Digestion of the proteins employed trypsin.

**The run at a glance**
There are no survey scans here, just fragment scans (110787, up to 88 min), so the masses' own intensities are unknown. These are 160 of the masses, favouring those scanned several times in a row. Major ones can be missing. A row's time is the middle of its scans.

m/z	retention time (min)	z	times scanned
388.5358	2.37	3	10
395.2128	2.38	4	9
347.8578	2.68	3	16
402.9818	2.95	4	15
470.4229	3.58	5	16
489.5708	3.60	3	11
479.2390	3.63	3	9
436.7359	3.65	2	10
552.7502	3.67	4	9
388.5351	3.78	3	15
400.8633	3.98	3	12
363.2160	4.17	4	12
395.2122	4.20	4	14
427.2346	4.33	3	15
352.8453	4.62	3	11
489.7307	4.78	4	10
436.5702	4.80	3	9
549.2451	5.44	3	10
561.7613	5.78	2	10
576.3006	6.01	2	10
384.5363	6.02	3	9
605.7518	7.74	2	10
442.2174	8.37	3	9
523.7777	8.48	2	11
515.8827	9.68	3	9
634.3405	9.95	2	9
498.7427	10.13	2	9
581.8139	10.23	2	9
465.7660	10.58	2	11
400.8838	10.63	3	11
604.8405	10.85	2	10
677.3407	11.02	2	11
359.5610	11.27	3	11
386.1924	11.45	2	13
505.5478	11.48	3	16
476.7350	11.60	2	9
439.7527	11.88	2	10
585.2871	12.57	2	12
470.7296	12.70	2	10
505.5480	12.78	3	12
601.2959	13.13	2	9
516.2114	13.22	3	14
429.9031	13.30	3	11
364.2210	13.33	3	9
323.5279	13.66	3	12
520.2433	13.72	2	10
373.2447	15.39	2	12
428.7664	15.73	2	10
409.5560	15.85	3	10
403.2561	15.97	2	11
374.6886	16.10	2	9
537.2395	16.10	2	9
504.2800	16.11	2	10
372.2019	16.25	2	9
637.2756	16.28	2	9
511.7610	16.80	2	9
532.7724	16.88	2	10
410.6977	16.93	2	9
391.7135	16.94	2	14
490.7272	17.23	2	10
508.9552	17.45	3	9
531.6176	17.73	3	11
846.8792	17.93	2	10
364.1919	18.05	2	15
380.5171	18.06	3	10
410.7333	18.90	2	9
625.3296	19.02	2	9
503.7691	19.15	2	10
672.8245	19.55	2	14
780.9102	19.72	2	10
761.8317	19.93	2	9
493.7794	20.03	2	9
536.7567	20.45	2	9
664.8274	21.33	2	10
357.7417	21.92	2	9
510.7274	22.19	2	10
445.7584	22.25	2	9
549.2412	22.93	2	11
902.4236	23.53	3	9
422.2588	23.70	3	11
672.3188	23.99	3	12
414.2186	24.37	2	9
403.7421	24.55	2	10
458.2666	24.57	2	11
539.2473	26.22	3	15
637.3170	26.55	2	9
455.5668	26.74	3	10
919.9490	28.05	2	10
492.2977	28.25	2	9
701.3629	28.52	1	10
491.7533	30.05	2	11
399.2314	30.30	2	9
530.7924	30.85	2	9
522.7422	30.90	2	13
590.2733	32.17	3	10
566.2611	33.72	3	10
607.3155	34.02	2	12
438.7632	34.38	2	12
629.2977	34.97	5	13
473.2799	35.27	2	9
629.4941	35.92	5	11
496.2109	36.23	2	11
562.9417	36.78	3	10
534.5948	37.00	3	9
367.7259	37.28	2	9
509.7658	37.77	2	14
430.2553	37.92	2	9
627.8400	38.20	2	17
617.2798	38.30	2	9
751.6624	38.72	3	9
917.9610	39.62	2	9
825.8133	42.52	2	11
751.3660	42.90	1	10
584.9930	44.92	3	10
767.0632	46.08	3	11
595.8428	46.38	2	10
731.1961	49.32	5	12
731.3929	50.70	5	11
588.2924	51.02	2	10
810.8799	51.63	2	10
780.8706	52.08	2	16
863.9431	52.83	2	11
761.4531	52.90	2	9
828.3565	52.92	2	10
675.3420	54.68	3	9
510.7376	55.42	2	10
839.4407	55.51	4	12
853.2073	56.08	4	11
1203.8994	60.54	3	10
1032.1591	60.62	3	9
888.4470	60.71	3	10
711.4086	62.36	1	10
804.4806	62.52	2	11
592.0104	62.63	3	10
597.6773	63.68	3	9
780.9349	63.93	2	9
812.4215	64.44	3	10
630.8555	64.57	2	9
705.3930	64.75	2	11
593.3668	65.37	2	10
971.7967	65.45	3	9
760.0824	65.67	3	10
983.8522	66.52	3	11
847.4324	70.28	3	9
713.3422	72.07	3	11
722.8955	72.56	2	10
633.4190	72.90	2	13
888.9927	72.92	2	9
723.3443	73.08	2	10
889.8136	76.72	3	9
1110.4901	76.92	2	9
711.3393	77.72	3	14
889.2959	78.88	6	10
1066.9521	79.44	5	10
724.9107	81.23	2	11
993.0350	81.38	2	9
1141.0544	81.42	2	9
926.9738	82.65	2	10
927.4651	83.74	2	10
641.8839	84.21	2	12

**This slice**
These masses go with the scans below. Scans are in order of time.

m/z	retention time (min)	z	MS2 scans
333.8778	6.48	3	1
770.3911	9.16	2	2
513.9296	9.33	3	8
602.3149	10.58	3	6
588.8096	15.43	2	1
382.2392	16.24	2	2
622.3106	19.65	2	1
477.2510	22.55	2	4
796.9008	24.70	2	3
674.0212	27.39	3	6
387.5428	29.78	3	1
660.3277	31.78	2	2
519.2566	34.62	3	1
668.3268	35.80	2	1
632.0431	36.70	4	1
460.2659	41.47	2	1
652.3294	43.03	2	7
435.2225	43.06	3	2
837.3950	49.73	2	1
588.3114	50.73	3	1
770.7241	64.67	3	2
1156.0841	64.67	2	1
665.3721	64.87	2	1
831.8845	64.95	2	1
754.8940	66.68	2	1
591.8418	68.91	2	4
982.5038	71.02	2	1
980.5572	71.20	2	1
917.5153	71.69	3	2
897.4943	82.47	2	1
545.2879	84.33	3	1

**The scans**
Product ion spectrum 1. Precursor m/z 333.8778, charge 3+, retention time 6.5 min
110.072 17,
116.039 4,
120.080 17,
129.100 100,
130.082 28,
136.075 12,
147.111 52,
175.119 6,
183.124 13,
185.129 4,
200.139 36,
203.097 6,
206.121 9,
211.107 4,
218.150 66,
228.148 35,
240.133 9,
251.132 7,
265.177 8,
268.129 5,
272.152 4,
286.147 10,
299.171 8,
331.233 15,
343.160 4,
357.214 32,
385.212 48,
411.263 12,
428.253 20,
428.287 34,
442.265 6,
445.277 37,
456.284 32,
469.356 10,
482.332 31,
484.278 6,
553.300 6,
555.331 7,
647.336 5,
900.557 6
Peak labels: 147.111 [y1 +K], 218.150 [y2 +A], 331.233 [y3 +I], 445.277 [y4 +N], 900.557 [y8], 357.214 [b3 +VKE], 456.284 [b4 +V], 200.139 [y2-H2O], 428.253 [y4-NH3], 442.265 [y8-NH3++], 428.287 [a4], 299.171 [internal NIA]
Candidate: VKEVVNIAK, probability 99%

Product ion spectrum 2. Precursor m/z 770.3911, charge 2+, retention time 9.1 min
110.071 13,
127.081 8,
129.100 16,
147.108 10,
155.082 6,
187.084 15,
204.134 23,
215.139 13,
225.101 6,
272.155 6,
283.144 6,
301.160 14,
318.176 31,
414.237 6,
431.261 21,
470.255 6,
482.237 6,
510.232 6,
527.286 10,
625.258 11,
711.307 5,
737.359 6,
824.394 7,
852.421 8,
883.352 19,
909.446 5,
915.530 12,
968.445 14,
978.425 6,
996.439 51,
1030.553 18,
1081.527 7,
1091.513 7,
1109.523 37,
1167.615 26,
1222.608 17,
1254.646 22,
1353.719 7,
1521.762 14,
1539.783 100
Peak labels: 204.134 [y2 +GK], 318.176 [y3 +N], 431.261 [y4 +I], 915.530 [y9], 1030.553 [y10 +D], 1167.615 [y11 +H], 1254.646 [y12 +S], 1353.719 [y13 +V], 510.232 [b5], 625.258 [b6 +D], 883.352 [b9 +GSN], 996.439 [b10 +L], 1109.523 [b11 +I], 1222.608 [b12 +I], 414.237 [y4-NH3], 978.425 [b10-H2O], 1091.513 [b11-H2O], 482.237 [a5], 968.445 [a10], 1081.527 [a11], 1539.783 [precursor], 110.071 [immonium H]
Candidate: GEVSHDGSNLIINGK, probability 99%

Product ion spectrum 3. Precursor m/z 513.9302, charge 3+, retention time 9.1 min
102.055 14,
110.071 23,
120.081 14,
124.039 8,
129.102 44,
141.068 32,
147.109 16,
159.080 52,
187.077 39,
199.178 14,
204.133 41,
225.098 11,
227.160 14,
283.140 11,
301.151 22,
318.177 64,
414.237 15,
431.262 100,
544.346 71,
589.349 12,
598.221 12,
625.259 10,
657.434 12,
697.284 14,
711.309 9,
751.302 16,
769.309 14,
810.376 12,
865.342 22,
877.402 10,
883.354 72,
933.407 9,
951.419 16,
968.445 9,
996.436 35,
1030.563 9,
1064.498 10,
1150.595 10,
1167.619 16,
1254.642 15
Same neutral mass as scan 2, at another charge and at about the same time. The peaks in common include scan 2's b9, b10, y2, y3, y4, y10, y11 and y12.
Peak labels: 204.133 [y2 +GK], 318.177 [y3 +N], 431.262 [y4 +I], 544.346 [y5 +I], 657.434 [y6 +L], 1030.563 [y10], 1167.619 [y11 +H], 1254.642 [y12 +S], 625.259 [b6], 769.309 [b8 +GS], 883.354 [b9 +N], 996.436 [b10 +L], 129.102 [y1-H2O], 301.151 [y3-NH3], 414.237 [y4-NH3], 1150.595 [y11-NH3], 751.302 [b8-H2O], 865.342 [b9-H2O], 968.445 [a10], 225.098 [internal SH], 102.055 [immonium E], 110.071 [immonium H]
Candidate: GEVSHDGSNLIINGK, probability 99%

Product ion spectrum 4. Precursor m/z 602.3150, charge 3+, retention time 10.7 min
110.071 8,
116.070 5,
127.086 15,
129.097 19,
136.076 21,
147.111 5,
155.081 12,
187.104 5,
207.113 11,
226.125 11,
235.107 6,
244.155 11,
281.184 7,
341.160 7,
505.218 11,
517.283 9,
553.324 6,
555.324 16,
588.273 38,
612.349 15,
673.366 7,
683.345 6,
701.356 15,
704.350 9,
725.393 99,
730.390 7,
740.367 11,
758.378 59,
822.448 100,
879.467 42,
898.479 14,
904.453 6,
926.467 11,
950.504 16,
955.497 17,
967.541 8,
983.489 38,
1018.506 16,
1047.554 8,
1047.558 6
Peak labels: 555.324 [y5], 612.349 [y6 +G], 725.393 [y7 +P(ox)], 822.448 [y8 +P], 879.467 [y9 +G], 950.504 [y10 +A], 1047.558 [y11 +P], 588.273 [b6], 701.356 [b7 +I], 758.378 [b8 +G], 926.467 [b10 +PA], 983.489 [b11 +G], 683.345 [b7-H2O], 740.367 [b8-H2O], 673.366 [a7], 898.479 [a10], 955.497 [a11], 127.086 [internal GP-CO], 155.081 [internal GP]
Candidate: RGSTGEIGPAGPP(ox)GPP(ox)GLR, probability 70% / anything else, probability 30%

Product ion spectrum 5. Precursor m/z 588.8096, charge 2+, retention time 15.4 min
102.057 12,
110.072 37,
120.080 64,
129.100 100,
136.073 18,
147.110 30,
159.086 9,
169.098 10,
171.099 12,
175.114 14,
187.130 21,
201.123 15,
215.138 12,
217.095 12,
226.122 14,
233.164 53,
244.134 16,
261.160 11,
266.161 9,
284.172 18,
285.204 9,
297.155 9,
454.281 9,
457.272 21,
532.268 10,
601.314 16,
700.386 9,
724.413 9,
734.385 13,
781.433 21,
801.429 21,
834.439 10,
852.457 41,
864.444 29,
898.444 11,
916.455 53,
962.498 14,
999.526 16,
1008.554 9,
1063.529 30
Peak labels: 284.172 [y2 +HK], 454.281 [y4 +GI], 601.314 [y5 +M(ox)], 700.386 [y6 +V], 801.429 [y7 +T], 916.455 [y8 +D], 1063.529 [y9 +F], 532.268 [y9++], 261.160 [b2 +IF], 266.161 [y2-H2O], 852.457 [y8-CH4SO], 898.444 [y8-H2O], 999.526 [y9-CH4SO], 233.164 [a2], 201.123 [internal TV], 110.072 [immonium H], 120.080 [immonium F]
Candidate: IFDTVM(ox)GIHK, probability 99%

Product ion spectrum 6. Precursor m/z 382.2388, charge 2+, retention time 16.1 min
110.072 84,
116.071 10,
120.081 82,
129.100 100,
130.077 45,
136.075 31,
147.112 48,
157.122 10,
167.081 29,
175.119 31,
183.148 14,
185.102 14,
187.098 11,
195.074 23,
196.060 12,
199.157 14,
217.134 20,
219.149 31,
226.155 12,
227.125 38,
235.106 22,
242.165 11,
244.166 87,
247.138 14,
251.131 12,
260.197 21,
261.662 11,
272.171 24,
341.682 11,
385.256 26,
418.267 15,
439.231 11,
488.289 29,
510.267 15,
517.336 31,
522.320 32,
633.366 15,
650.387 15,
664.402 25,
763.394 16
Peak labels: 147.112 [y1 +K], 260.197 [y2 +I], 418.267 [y4 +AS], 517.336 [y5 +V], 664.402 [y6 +F], 219.149 [a2], 120.081 [immonium F]
Candidate: VFVASIK, probability 98%

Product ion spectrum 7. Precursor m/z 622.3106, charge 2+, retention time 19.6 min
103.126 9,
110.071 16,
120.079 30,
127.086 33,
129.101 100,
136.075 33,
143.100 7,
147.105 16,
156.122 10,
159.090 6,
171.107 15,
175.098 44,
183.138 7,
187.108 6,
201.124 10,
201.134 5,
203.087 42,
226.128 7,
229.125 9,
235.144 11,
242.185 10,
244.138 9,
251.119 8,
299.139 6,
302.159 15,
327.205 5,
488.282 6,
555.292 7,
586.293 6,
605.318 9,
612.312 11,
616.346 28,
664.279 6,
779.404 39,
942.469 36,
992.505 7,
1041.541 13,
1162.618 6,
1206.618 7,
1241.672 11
Peak labels: 488.282 [y4], 616.346 [y6 +GA], 779.404 [y7 +Y], 942.469 [y8 +Y], 1041.541 [y9 +V], 203.087 [b2 +AM], 302.159 [b3 +V], 136.075 [immonium Y]
Candidate: AMVYYGANNLK, probability 99%

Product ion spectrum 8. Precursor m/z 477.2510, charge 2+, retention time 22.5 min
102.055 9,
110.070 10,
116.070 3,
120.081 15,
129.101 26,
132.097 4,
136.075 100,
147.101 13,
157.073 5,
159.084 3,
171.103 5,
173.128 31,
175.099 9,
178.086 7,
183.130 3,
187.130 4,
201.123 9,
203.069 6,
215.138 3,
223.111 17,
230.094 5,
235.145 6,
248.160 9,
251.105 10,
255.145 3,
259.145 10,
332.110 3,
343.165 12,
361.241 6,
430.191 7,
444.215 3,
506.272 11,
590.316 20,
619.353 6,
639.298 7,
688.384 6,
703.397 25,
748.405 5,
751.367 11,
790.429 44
Peak labels: 248.160 [y2 +TK], 361.241 [y3 +L], 590.316 [y5 +ND], 703.397 [y6 +I], 790.429 [y7 +S], 251.105 [b2 +YS], 129.101 [y1-H2O], 223.111 [a2], 173.128 [internal SI-CO], 201.123 [internal SI], 215.138 [internal LT], 430.191 [internal SIND], 136.075 [immonium Y]
Candidate: YSINDLTK, probability 98%

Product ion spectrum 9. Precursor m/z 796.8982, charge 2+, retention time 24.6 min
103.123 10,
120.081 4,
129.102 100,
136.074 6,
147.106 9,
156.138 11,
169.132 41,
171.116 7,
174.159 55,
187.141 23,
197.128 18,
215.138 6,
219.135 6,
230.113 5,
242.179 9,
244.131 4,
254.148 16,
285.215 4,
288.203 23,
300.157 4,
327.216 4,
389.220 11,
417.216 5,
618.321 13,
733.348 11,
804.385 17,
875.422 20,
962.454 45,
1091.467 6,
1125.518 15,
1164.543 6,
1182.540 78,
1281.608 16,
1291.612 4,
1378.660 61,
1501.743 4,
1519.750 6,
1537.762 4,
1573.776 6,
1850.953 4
Peak labels: 288.203 [y2 +LR], 618.321 [y5 +NTD], 733.348 [y6 +D], 804.385 [y7 +A], 875.422 [y8 +A], 962.454 [y9 +S], 1125.518 [y10 +Y], 1182.540 [y11 +G], 1281.608 [y12 +V], 1378.660 [y13 +P], 215.138 [b2 +TI], 197.128 [b2-H2O], 187.141 [a2], 230.113 [internal SAA], 254.148 [internal PVG], 417.216 [internal PVGY], 136.074 [immonium Y]
Candidate: TIPVGYSAADNTDLR, probability 99%

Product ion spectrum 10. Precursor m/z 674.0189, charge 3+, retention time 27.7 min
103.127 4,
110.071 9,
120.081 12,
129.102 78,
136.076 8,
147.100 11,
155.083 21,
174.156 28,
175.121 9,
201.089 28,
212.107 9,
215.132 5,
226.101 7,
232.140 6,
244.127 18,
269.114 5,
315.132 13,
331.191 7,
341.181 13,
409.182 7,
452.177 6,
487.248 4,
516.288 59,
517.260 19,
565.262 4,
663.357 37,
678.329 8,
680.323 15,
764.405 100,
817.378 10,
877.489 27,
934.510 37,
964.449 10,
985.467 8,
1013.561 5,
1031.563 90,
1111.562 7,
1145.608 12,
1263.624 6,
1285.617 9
Peak labels: nothing assigned
Candidate: not identified
A peptide near this m/z would explain some peaks: AENPGITFGQVGR (2+, m/z 673.35): 201.089 [b2], 232.140 [y2], 315.132 [b3], 516.288 [y5], 663.357 [y6], 764.405 [y7], 877.489 [y8], 934.510 [y9], 1031.563 [y10], 1145.608 [y11]

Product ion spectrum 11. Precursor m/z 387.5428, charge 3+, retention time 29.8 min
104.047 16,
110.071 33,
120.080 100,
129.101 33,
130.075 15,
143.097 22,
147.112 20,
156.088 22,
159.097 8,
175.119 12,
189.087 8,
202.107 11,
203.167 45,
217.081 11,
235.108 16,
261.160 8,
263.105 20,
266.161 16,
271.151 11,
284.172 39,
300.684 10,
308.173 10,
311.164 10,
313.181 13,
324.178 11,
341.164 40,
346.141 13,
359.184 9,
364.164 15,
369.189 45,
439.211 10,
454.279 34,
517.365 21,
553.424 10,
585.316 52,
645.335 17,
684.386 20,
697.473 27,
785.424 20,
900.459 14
Against scan 5, the neutral mass is about 16.00 Da lighter. Shared peaks include that scan's b2, y2 and y4. Moved by the same mass: that scan's y5 to 585.316, y6 to 684.386, y7 to 785.424, y8 to 900.459.
Peak labels: 147.112 [y1 +K], 284.172 [y2 +H], 454.279 [y4 +GI], 585.316 [y5 +M], 684.386 [y6 +V], 785.424 [y7 +T], 900.459 [y8 +D], 261.160 [b2 +IF], 129.101 [y1-H2O], 266.161 [y2-H2O], 308.173 [internal GIH], 439.211 [internal MGIH], 110.071 [immonium H], 120.080 [immonium F]
Candidate: IFDTVMGIHK, probability 99%

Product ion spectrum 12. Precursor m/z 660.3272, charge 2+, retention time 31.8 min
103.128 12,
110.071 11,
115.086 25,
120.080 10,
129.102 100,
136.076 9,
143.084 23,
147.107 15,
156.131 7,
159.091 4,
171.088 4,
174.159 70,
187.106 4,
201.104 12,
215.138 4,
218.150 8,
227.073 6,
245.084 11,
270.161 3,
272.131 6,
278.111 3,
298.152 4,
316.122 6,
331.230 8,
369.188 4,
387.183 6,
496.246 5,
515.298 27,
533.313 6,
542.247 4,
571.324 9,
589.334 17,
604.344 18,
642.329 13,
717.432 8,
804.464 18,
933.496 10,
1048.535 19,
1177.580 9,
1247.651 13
Peak labels: 218.150 [y2 +AK], 331.230 [y3 +L], 533.313 [y4 +W(ox)], 604.344 [y5 +A], 717.432 [y6 +L], 804.464 [y7 +S], 933.496 [y8 +E], 1048.535 [y9 +D], 1177.580 [y10 +E], 143.084 [b2 +AA], 129.102 [y1-H2O], 515.298 [y4-H2O], 115.086 [a2], 159.091 [immonium W]
Candidate: AAEDESLAW(ox)LAK, probability 90%

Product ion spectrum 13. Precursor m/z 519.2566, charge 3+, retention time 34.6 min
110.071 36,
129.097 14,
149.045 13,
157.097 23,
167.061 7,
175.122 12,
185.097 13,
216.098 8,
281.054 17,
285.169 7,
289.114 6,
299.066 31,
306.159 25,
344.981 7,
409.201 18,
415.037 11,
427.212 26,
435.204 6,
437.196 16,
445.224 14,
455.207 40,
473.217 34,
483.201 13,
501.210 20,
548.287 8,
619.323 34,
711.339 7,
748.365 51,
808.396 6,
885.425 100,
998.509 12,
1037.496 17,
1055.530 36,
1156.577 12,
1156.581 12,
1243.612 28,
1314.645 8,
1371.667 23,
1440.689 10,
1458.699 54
Peak labels: 306.159 [y2 +MR], 435.204 [y3 +E], 548.287 [y4 +L], 619.323 [y5 +A], 748.365 [y6 +E], 885.425 [y7 +H], 998.509 [y8 +I], 1055.530 [y9 +G], 1156.577 [y10 +T], 1243.612 [y11 +S], 1314.645 [y12 +A], 1371.667 [y13 +G], 1458.699 [y14 +S], 808.396 [b9], 1440.689 [y14-H2O], 157.097 [a2], 216.098 [internal SGA], 110.071 [immonium H]
Candidate: PSGASTGIHEALEMR, probability 99%

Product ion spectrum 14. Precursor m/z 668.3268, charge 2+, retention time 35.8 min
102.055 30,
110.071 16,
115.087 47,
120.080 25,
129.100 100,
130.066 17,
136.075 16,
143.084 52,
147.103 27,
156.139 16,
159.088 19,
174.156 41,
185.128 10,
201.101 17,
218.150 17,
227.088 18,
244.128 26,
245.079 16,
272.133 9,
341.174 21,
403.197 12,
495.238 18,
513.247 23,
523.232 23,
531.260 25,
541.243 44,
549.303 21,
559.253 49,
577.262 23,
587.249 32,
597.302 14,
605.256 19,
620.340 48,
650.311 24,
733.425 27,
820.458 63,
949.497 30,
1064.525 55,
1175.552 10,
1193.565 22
Relative to scan 12, this peptide measures about 16.00 Da heavier. Shared peaks include scan 12's b2 and y2. Moved by the same mass: that scan's y4 to 549.303, y5 to 620.340, y6 to 733.425, y7 to 820.458, y8 to 949.497.
Peak labels: 218.150 [y2 +AK], 549.303 [y4 +W(diox)L], 620.340 [y5 +A], 733.425 [y6 +L], 820.458 [y7 +S], 949.497 [y8 +E], 1064.525 [y9 +D], 1193.565 [y10 +E], 143.084 [b2 +AA], 129.100 [y1-H2O], 1175.552 [y10-H2O], 115.087 [a2], 244.128 [a3], 403.197 [internal LAW(diox)], 102.055 [immonium E]
Candidate: AAEDESLAW(diox)LAK, probability 90%

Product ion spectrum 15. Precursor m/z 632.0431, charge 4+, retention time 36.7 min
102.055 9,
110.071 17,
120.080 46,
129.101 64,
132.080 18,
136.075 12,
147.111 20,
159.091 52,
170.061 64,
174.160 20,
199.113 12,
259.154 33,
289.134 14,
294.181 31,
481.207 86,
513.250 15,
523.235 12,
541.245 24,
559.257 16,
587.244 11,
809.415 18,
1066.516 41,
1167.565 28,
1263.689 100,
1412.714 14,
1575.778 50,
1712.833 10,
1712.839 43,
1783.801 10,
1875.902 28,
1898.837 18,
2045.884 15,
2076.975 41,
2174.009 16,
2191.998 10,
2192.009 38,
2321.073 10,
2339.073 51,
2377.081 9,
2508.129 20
Peak labels: 147.111 [y1 +K], 294.181 [y2 +F], 1412.714 [y12], 1575.778 [y13 +Y], 1712.839 [y14 +H], 1875.902 [y15 +Y], 2076.975 [y17 +SN], 2192.009 [y18 +D], 2339.073 [y19 +F], 129.101 [y1-H2O], 2174.009 [y18-H2O], 2321.073 [y19-H2O], 1783.801 [b14-NH3], 102.055 [immonium E], 110.071 [immonium H], 120.080 [immonium F], 136.075 [immonium Y], 159.091 [immonium W]
Candidate: WFDSNYHYVRPTFSNSTEFK, probability 90%

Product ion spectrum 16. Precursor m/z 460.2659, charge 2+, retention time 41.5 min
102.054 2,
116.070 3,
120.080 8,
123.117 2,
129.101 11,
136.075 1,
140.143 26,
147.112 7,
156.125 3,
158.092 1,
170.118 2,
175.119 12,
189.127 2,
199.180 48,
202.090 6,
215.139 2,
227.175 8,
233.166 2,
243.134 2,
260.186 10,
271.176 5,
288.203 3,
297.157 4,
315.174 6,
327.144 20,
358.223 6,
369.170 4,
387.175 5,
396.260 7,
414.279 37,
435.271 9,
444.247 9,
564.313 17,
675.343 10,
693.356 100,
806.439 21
Peak labels: 175.119 [y1 +R], 288.203 [y2 +L], 435.271 [y3 +F], 564.313 [y4 +E], 693.356 [y5 +E], 806.439 [y6 +I], 227.175 [b2 +LI], 158.092 [y1-NH3], 271.176 [y2-NH3], 675.343 [y5-H2O], 199.180 [a2], 215.139 [internal IE-CO], 243.134 [internal IE], 102.054 [immonium E], 120.080 [immonium F]
Candidate: LIEEFLR, probability 99%

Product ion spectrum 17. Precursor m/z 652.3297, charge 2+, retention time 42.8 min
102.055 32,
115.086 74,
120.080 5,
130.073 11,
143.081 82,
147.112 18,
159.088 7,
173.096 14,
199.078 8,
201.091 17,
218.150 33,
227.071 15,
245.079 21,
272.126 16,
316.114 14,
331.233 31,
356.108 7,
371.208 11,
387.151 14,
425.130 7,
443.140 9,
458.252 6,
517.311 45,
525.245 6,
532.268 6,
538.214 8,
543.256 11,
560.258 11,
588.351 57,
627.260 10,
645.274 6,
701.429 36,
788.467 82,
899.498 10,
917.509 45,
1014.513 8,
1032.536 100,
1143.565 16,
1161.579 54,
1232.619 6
Compared with scan 12, the neutral mass is about 15.99 Da lighter. Recurring here: that scan's b2, y2 and y3. Moved by the same mass: scan 12's y4 to 517.311, y5 to 588.351, y6 to 701.429, y7 to 788.467, y8 to 917.509.
Peak labels: 147.112 [y1 +K], 218.150 [y2 +A], 331.233 [y3 +L], 517.311 [y4 +W], 588.351 [y5 +A], 701.429 [y6 +L], 788.467 [y7 +S], 917.509 [y8 +E], 1032.536 [y9 +D], 1161.579 [y10 +E], 1232.619 [y11 +A], 143.081 [b2 +AA], 272.126 [b3 +E], 387.151 [b4 +D], 899.498 [y8-H2O], 1143.565 [y10-H2O], 115.086 [a2], 245.079 [internal ED], 316.114 [internal AED], 371.208 [internal LAW], 102.055 [immonium E]
Candidate: AAEDESLAWLAK, probability 99%

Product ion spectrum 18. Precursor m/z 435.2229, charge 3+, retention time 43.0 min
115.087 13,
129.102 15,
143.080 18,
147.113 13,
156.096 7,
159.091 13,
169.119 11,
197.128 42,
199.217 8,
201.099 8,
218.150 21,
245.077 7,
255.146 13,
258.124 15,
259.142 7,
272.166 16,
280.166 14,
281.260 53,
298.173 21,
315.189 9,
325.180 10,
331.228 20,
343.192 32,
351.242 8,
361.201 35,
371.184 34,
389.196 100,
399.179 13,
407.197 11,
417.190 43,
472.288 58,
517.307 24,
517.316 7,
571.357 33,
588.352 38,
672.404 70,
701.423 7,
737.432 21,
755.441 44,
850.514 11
Same neutral mass as scan 17, at another charge and at about the same time. Shared peaks include scan 17's b2, y1, y2, y3, y4, y5 and y6.
Peak labels: 147.113 [y1 +K], 218.150 [y2 +A], 331.228 [y3 +L], 517.316 [y4 +W], 588.352 [y5 +A], 701.423 [y6 +L], 143.080 [b2 +AA], 129.102 [y1-H2O], 115.087 [a2], 159.091 [immonium W]
Candidate: AAEDESLAWLAK, probability 99%

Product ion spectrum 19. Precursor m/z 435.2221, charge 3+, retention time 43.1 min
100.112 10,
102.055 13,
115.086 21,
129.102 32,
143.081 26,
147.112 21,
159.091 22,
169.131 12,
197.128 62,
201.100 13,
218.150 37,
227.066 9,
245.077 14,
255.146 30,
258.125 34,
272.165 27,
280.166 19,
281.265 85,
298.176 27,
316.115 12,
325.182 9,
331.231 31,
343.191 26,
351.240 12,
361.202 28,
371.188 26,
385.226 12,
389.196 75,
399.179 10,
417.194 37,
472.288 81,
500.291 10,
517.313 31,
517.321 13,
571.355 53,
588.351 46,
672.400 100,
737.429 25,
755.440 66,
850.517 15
The same neutral mass as scan 17, at another charge and at about the same time. The peaks in common include scan 17's b2, y1, y2, y3, y4 and y5.
Peak labels: 147.112 [y1 +K], 218.150 [y2 +A], 331.231 [y3 +L], 517.313 [y4 +W], 588.351 [y5 +A], 143.081 [b2 +AA], 129.102 [y1-H2O], 500.291 [y4-NH3], 115.086 [a2], 102.055 [immonium E], 159.091 [immonium W]
Candidate: AAEDESLAWLAK, probability 99%

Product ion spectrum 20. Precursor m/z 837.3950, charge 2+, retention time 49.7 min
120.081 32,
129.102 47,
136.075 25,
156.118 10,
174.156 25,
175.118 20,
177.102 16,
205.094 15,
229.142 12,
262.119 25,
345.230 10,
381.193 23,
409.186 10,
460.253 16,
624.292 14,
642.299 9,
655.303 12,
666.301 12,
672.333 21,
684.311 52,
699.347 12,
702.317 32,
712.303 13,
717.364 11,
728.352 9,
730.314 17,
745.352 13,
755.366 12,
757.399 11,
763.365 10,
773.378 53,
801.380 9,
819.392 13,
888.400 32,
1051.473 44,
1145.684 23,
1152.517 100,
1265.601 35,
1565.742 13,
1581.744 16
Peak labels: 175.118 [y1 +R], 460.253 [y4 +AVD], 672.333 [y6 +PD], 773.378 [y7 +T], 888.400 [y8 +D], 1051.473 [y9 +Y], 1152.517 [y10 +T], 1265.601 [y11 +I], 205.094 [b2 +GF], 262.119 [b3 +G], 409.186 [b4 +F], 655.303 [y6-NH3], 755.366 [y7-H2O], 624.292 [y11-H2O++], 177.102 [a2], 381.193 [a4], 120.081 [immonium F], 136.075 [immonium Y]
Candidate: GFGFITYDTPDAVDR, probability 99%

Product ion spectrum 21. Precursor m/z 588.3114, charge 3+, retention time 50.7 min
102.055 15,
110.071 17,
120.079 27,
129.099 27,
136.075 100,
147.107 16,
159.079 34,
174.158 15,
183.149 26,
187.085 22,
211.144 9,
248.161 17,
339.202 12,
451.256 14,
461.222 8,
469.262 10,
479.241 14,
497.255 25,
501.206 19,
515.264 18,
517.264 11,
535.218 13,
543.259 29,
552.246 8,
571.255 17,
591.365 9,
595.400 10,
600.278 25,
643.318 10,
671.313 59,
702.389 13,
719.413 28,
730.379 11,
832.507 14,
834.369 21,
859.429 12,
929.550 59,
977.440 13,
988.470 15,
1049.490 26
Peak labels: 248.161 [y2 +TK], 591.365 [y5 +LMV], 719.413 [y6 +Q], 832.507 [y7 +I], 929.550 [y8 +P], 501.206 [b4], 600.278 [b5 +V], 671.313 [b6 +A], 834.369 [b7 +Y], 702.389 [y6-NH3], 643.318 [a6], 183.149 [internal PI-CO], 211.144 [internal PI], 339.202 [internal PIQ], 102.055 [immonium E], 110.071 [immonium H], 120.079 [immonium F], 136.075 [immonium Y]
Candidate: HSEFVAYPIQLMVTK, probability 99%

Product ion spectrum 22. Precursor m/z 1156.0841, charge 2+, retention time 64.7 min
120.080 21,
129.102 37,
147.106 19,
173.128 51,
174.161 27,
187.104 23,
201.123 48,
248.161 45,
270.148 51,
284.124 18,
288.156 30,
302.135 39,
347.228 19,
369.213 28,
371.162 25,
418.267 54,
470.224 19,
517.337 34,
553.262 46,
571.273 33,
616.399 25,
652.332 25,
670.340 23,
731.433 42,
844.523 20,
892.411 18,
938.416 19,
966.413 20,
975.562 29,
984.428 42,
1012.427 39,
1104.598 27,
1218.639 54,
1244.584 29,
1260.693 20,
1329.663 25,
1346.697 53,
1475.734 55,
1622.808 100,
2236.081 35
Peak labels: 248.161 [y2 +TK], 347.228 [y3 +V], 418.267 [y4 +A], 517.337 [y5 +V], 616.399 [y6 +V], 731.433 [y7 +D], 844.523 [y8 +I], 975.562 [y9 +M], 1104.598 [y10 +E], 1218.639 [y11 +N], 1346.697 [y12 +Q], 1475.734 [y13 +E], 1622.808 [y14 +F], 201.123 [b2 +TV], 288.156 [b3 +S], 129.102 [y1-H2O], 1329.663 [y12-NH3], 270.148 [b3-H2O], 369.213 [b4-H2O], 571.273 [b6-H2O], 670.340 [b7-H2O], 173.128 [a2], 284.124 [internal SVD-H2O], 302.135 [internal SVD], 120.080 [immonium F]
Candidate: TVSVDSVFEQNEMIDVVAVTK with an M+1 precursor, probability 99%

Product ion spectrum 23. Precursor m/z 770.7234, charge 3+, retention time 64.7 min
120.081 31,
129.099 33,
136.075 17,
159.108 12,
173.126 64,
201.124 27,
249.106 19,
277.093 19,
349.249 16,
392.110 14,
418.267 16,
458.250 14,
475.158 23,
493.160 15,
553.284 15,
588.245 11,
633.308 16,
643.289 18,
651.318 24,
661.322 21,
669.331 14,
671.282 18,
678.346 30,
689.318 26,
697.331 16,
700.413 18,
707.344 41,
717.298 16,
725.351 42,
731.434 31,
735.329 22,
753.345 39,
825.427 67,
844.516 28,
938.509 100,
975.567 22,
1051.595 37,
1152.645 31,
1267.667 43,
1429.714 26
Peak labels: 418.267 [y4], 731.434 [y7 +DVV], 844.516 [y8 +I], 975.567 [y9 +M], 201.124 [b2 +TV], 173.126 [a2], 120.081 [immonium F]
Candidate: TVSVDSVFEQNEMIDVVAVTK, probability 90%

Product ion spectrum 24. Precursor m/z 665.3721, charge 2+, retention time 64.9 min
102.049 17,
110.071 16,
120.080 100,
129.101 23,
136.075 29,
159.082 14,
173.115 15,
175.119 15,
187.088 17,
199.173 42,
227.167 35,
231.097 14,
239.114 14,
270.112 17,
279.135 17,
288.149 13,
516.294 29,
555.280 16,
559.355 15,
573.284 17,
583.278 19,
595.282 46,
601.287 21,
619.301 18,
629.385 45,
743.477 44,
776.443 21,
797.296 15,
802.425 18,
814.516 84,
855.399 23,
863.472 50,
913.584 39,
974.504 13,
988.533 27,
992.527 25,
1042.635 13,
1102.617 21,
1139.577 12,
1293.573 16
Peak labels: 175.119 [y1 +R], 559.355 [y5], 743.477 [y7 +LA], 814.516 [y8 +A], 913.584 [y9 +V], 1042.635 [y10 +E], 270.112 [b3-H2O]
Candidate: DATEVALATLGLR, probability 99%
Apparently also in the isolation window: THNLEPYFESFINNLR (3+, m/z 665.33): 239.114 [b2], 595.282 [b5], 776.443 [y6], 855.399 [b7], 863.472 [y7]

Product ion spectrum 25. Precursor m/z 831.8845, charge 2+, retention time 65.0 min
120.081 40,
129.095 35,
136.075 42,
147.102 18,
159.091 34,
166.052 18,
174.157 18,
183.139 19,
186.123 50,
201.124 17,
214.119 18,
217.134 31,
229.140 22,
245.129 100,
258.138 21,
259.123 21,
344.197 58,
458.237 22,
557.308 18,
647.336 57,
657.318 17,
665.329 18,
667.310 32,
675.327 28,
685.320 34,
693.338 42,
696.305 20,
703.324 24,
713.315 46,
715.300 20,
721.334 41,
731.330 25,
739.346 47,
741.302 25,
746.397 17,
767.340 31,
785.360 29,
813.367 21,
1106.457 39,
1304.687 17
Peak labels: 166.052 [y1 +M(ox)], 1106.457 [y10], 214.119 [b2 +NV], 458.237 [b4 +PF], 557.308 [b5 +V], 186.123 [a2], 120.081 [immonium F], 159.091 [immonium W]
Candidate: NVPFVPISGWNGDNM(ox), probability 50% / NVPFVP(ox)ISGWNGDNM, probability 10% / anything else, probability 40%

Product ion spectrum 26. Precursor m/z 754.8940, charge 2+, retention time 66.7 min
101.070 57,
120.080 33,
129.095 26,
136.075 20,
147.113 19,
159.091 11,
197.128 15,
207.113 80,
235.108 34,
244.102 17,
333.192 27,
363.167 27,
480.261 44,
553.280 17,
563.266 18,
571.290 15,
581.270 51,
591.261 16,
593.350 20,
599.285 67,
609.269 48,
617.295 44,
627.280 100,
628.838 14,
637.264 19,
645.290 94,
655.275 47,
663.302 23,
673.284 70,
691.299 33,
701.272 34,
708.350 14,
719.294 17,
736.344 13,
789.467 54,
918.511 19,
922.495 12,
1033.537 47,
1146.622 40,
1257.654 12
Peak labels: 147.113 [y1 +K], 333.192 [y2 +W], 480.261 [y3 +F], 593.350 [y4 +I], 789.467 [y6 +PV], 918.511 [y7 +E], 1033.537 [y8 +D], 1146.622 [y9 +L], 235.108 [b2 +SF], 363.167 [b3 +Q], 1257.654 [y10-NH3], 628.838 [y10-H2O++], 207.113 [a2], 101.070 [immonium Q], 120.080 [immonium F], 159.091 [immonium W]
Candidate: SFQLDEPVIFWK, probability 99%

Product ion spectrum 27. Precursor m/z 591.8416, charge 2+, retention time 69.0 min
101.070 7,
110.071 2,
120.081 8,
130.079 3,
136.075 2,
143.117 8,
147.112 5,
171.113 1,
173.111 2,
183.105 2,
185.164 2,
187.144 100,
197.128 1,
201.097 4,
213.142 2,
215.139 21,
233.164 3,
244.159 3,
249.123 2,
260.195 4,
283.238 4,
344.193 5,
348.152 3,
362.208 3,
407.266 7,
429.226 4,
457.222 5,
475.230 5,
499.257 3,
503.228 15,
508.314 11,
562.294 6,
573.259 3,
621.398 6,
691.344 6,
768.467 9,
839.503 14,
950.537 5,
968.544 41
Peak labels: 147.112 [y1 +K], 260.195 [y2 +I], 407.266 [y3 +F], 508.314 [y4 +T], 621.398 [y5 +L], 768.467 [y6 +F], 839.503 [y7 +A], 968.544 [y8 +E], 215.139 [b2 +TI], 562.294 [b5 +EAF], 950.537 [y8-H2O], 197.128 [b2-H2O], 187.144 [a2], 249.123 [internal TF], 362.208 [internal FLT], 120.081 [immonium F]
Candidate: TIEAFLTFIK, probability 99%

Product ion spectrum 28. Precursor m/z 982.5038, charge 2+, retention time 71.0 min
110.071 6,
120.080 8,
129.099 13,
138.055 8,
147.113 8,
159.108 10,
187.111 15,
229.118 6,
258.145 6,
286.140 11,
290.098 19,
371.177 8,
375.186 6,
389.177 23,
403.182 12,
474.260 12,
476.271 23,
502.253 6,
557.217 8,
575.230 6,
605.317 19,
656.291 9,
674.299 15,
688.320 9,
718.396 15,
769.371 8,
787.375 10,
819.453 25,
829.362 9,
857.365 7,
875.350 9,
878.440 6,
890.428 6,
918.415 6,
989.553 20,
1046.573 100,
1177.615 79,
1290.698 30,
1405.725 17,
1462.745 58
Peak labels: 147.113 [y1 +K], 476.271 [y4 +SLE], 605.317 [y5 +E], 718.396 [y6 +I], 819.453 [y7 +T], 989.553 [y9 +GL], 1046.573 [y10 +G], 1177.615 [y11 +M], 1290.698 [y12 +L], 1405.725 [y13 +D], 1462.745 [y14 +G], 502.253 [b5], 674.299 [b7 +GD], 787.375 [b8 +L], 918.415 [b9 +M], 258.145 [y2-H2O], 656.291 [b7-H2O], 769.371 [b8-H2O], 474.260 [a5], 890.428 [a9], 229.118 [internal DL], 286.140 [internal DLG], 290.098 [internal SSD], 403.182 [internal SSDL]
Candidate: VSSDLGDLMGGLTIESLEK, probability 90%

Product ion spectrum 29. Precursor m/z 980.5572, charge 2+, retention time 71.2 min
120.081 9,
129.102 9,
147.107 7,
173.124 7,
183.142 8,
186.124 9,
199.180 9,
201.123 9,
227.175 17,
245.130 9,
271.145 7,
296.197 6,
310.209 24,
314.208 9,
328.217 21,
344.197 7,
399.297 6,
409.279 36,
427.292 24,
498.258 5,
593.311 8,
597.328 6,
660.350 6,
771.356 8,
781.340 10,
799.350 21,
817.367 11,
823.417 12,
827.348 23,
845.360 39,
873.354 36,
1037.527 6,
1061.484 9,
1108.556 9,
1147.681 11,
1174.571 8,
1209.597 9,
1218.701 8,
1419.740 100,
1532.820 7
Peak labels: 660.350 [y6], 823.417 [y7 +Y], 1037.527 [y9 +DV], 1108.556 [y10 +A], 1209.597 [y11 +T], 1419.740 [y13 +PL], 1532.820 [y14 +I], 227.175 [b2 +II], 328.217 [b3 +T], 427.292 [b4 +V], 129.102 [y1-H2O], 310.209 [b3-H2O], 409.279 [b4-H2O], 199.180 [a2], 399.297 [a4], 201.123 [internal TV], 296.197 [internal ITV-H2O], 314.208 [internal ITV], 498.258 [internal PLTAD], 597.328 [internal PLTADV]
Candidate: IITVIPLTADVYADDIVK with an M+1 precursor, probability 99%

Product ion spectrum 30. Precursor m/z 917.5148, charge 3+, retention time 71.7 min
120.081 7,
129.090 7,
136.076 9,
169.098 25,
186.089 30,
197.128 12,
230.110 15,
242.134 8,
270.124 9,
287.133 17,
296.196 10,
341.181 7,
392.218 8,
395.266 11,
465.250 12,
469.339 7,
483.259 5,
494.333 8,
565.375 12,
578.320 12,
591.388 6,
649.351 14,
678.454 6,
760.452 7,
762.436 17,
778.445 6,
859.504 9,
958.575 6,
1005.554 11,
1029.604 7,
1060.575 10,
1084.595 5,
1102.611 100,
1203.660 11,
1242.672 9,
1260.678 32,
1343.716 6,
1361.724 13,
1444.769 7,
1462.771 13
Peak labels: 392.218 [y4], 578.320 [y6 +SV], 649.351 [y7 +A], 762.436 [y8 +I], 1005.554 [y11 +SGV], 1102.611 [y12 +P], 1203.660 [y13 +T], 1260.678 [y14 +G], 1361.724 [y15 +T], 1462.771 [y16 +T], 186.089 [b2 +GQ], 287.133 [b3 +T], 483.259 [b5 +PV], 778.445 [b8 +PVV], 1084.595 [y12-H2O], 1242.672 [y14-H2O], 1343.716 [y15-H2O], 1444.769 [y16-H2O], 465.250 [b5-H2O], 859.504 [b9-H2O], 958.575 [b10-H2O], 1029.604 [b11-H2O], 197.128 [internal PV], 296.196 [internal VPV], 341.181 [internal PSGV], 395.266 [internal VPVV], 494.333 [internal PVVVV], 565.375 [internal PVVVVA], 591.388 [internal PVPVVV]
Candidate: GQTPVPVVVVALQTTGTPSGVIASVSGTK, probability 99%

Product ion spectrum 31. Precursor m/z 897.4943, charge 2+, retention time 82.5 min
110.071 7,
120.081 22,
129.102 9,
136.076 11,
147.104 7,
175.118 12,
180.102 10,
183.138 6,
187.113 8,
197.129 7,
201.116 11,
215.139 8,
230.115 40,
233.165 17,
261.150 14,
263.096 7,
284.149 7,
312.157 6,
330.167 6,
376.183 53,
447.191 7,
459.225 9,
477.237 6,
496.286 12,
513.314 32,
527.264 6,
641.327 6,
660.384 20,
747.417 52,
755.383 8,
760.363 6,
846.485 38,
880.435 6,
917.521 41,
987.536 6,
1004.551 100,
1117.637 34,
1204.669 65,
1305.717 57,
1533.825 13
Peak labels: 175.118 [y1 +R], 513.314 [y4 +PQL], 660.384 [y5 +F], 747.417 [y6 +S], 846.485 [y7 +V], 917.521 [y8 +A], 1004.551 [y9 +S], 1117.637 [y10 +L], 1204.669 [y11 +S], 1305.717 [y12 +T], 1533.825 [y14 +DL], 376.183 [b3 +LFD], 496.286 [y4-NH3], 987.536 [y9-NH3], 233.165 [a2], 197.129 [internal LT-H2O], 215.139 [internal LT], 312.157 [internal DLT-H2O], 330.167 [internal DLT], 477.237 [internal FDLT], 120.081 [immonium F]
Candidate: LFDLTSLSAVSFPQLR, probability 99%

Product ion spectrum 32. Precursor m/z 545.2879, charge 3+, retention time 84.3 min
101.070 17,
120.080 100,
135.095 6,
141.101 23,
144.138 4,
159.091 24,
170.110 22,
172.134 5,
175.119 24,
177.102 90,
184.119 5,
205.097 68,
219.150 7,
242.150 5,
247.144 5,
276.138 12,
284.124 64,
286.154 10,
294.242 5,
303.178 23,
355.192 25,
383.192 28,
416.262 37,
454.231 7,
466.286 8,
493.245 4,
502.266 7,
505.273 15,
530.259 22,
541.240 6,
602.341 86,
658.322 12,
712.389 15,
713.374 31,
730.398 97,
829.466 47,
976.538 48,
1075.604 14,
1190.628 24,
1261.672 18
Peak labels: 175.119 [y1 +R], 303.178 [y2 +Q], 416.262 [y3 +L], 602.341 [y4 +W], 730.398 [y5 +Q], 829.466 [y6 +V], 976.538 [y7 +F], 1075.604 [y8 +V], 1190.628 [y9 +D], 1261.672 [y10 +A], 205.097 [b2 +GF], 276.138 [b3 +A], 658.322 [b7], 286.154 [y2-NH3], 713.374 [y5-NH3], 541.240 [b6-H2O], 177.102 [a2], 219.150 [internal VF-CO], 242.150 [internal LQ], 247.144 [internal VF], 284.124 [internal PAD], 383.192 [internal PADV], 530.259 [internal PADVF], 101.070 [immonium Q], 120.080 [immonium F], 159.091 [immonium W]
Candidate: GFAPADVFVQWLQR, probability 99%

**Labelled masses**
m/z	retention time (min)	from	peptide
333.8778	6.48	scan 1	VKEVVNIAK
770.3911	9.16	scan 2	GEVSHDGSNLIINGK
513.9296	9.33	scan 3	GEVSHDGSNLIINGK
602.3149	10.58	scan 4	RGSTGEIGPAGPP(ox)GPP(ox)GLR (uncertain)
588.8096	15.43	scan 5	IFDTVM(ox)GIHK
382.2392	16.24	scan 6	VFVASIK
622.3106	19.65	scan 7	AMVYYGANNLK
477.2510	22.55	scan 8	YSINDLTK
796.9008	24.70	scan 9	TIPVGYSAADNTDLR
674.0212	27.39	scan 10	unassigned
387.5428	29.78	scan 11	IFDTVMGIHK
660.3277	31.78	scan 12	AAEDESLAW(ox)LAK
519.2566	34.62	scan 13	PSGASTGIHEALEMR
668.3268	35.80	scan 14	AAEDESLAW(diox)LAK
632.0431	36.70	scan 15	WFDSNYHYVRPTFSNSTEFK
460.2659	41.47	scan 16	LIEEFLR
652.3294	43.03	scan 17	AAEDESLAWLAK
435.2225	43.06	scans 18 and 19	AAEDESLAWLAK
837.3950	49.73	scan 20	GFGFITYDTPDAVDR
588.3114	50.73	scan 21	HSEFVAYPIQLMVTK
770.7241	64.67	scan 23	TVSVDSVFEQNEMIDVVAVTK
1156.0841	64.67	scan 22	TVSVDSVFEQNEMIDVVAVTK with an M+1 precursor
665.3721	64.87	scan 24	DATEVALATLGLR
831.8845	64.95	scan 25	NVPFVPISGWNGDNM(ox) (only a guess)
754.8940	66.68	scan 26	SFQLDEPVIFWK
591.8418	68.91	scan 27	TIEAFLTFIK
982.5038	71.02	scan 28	VSSDLGDLMGGLTIESLEK
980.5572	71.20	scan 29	IITVIPLTADVYADDIVK with an M+1 precursor
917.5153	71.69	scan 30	GQTPVPVVVVALQTTGTPSGVIASVSGTK
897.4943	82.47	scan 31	LFDLTSLSAVSFPQLR
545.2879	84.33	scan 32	GFAPADVFVQWLQR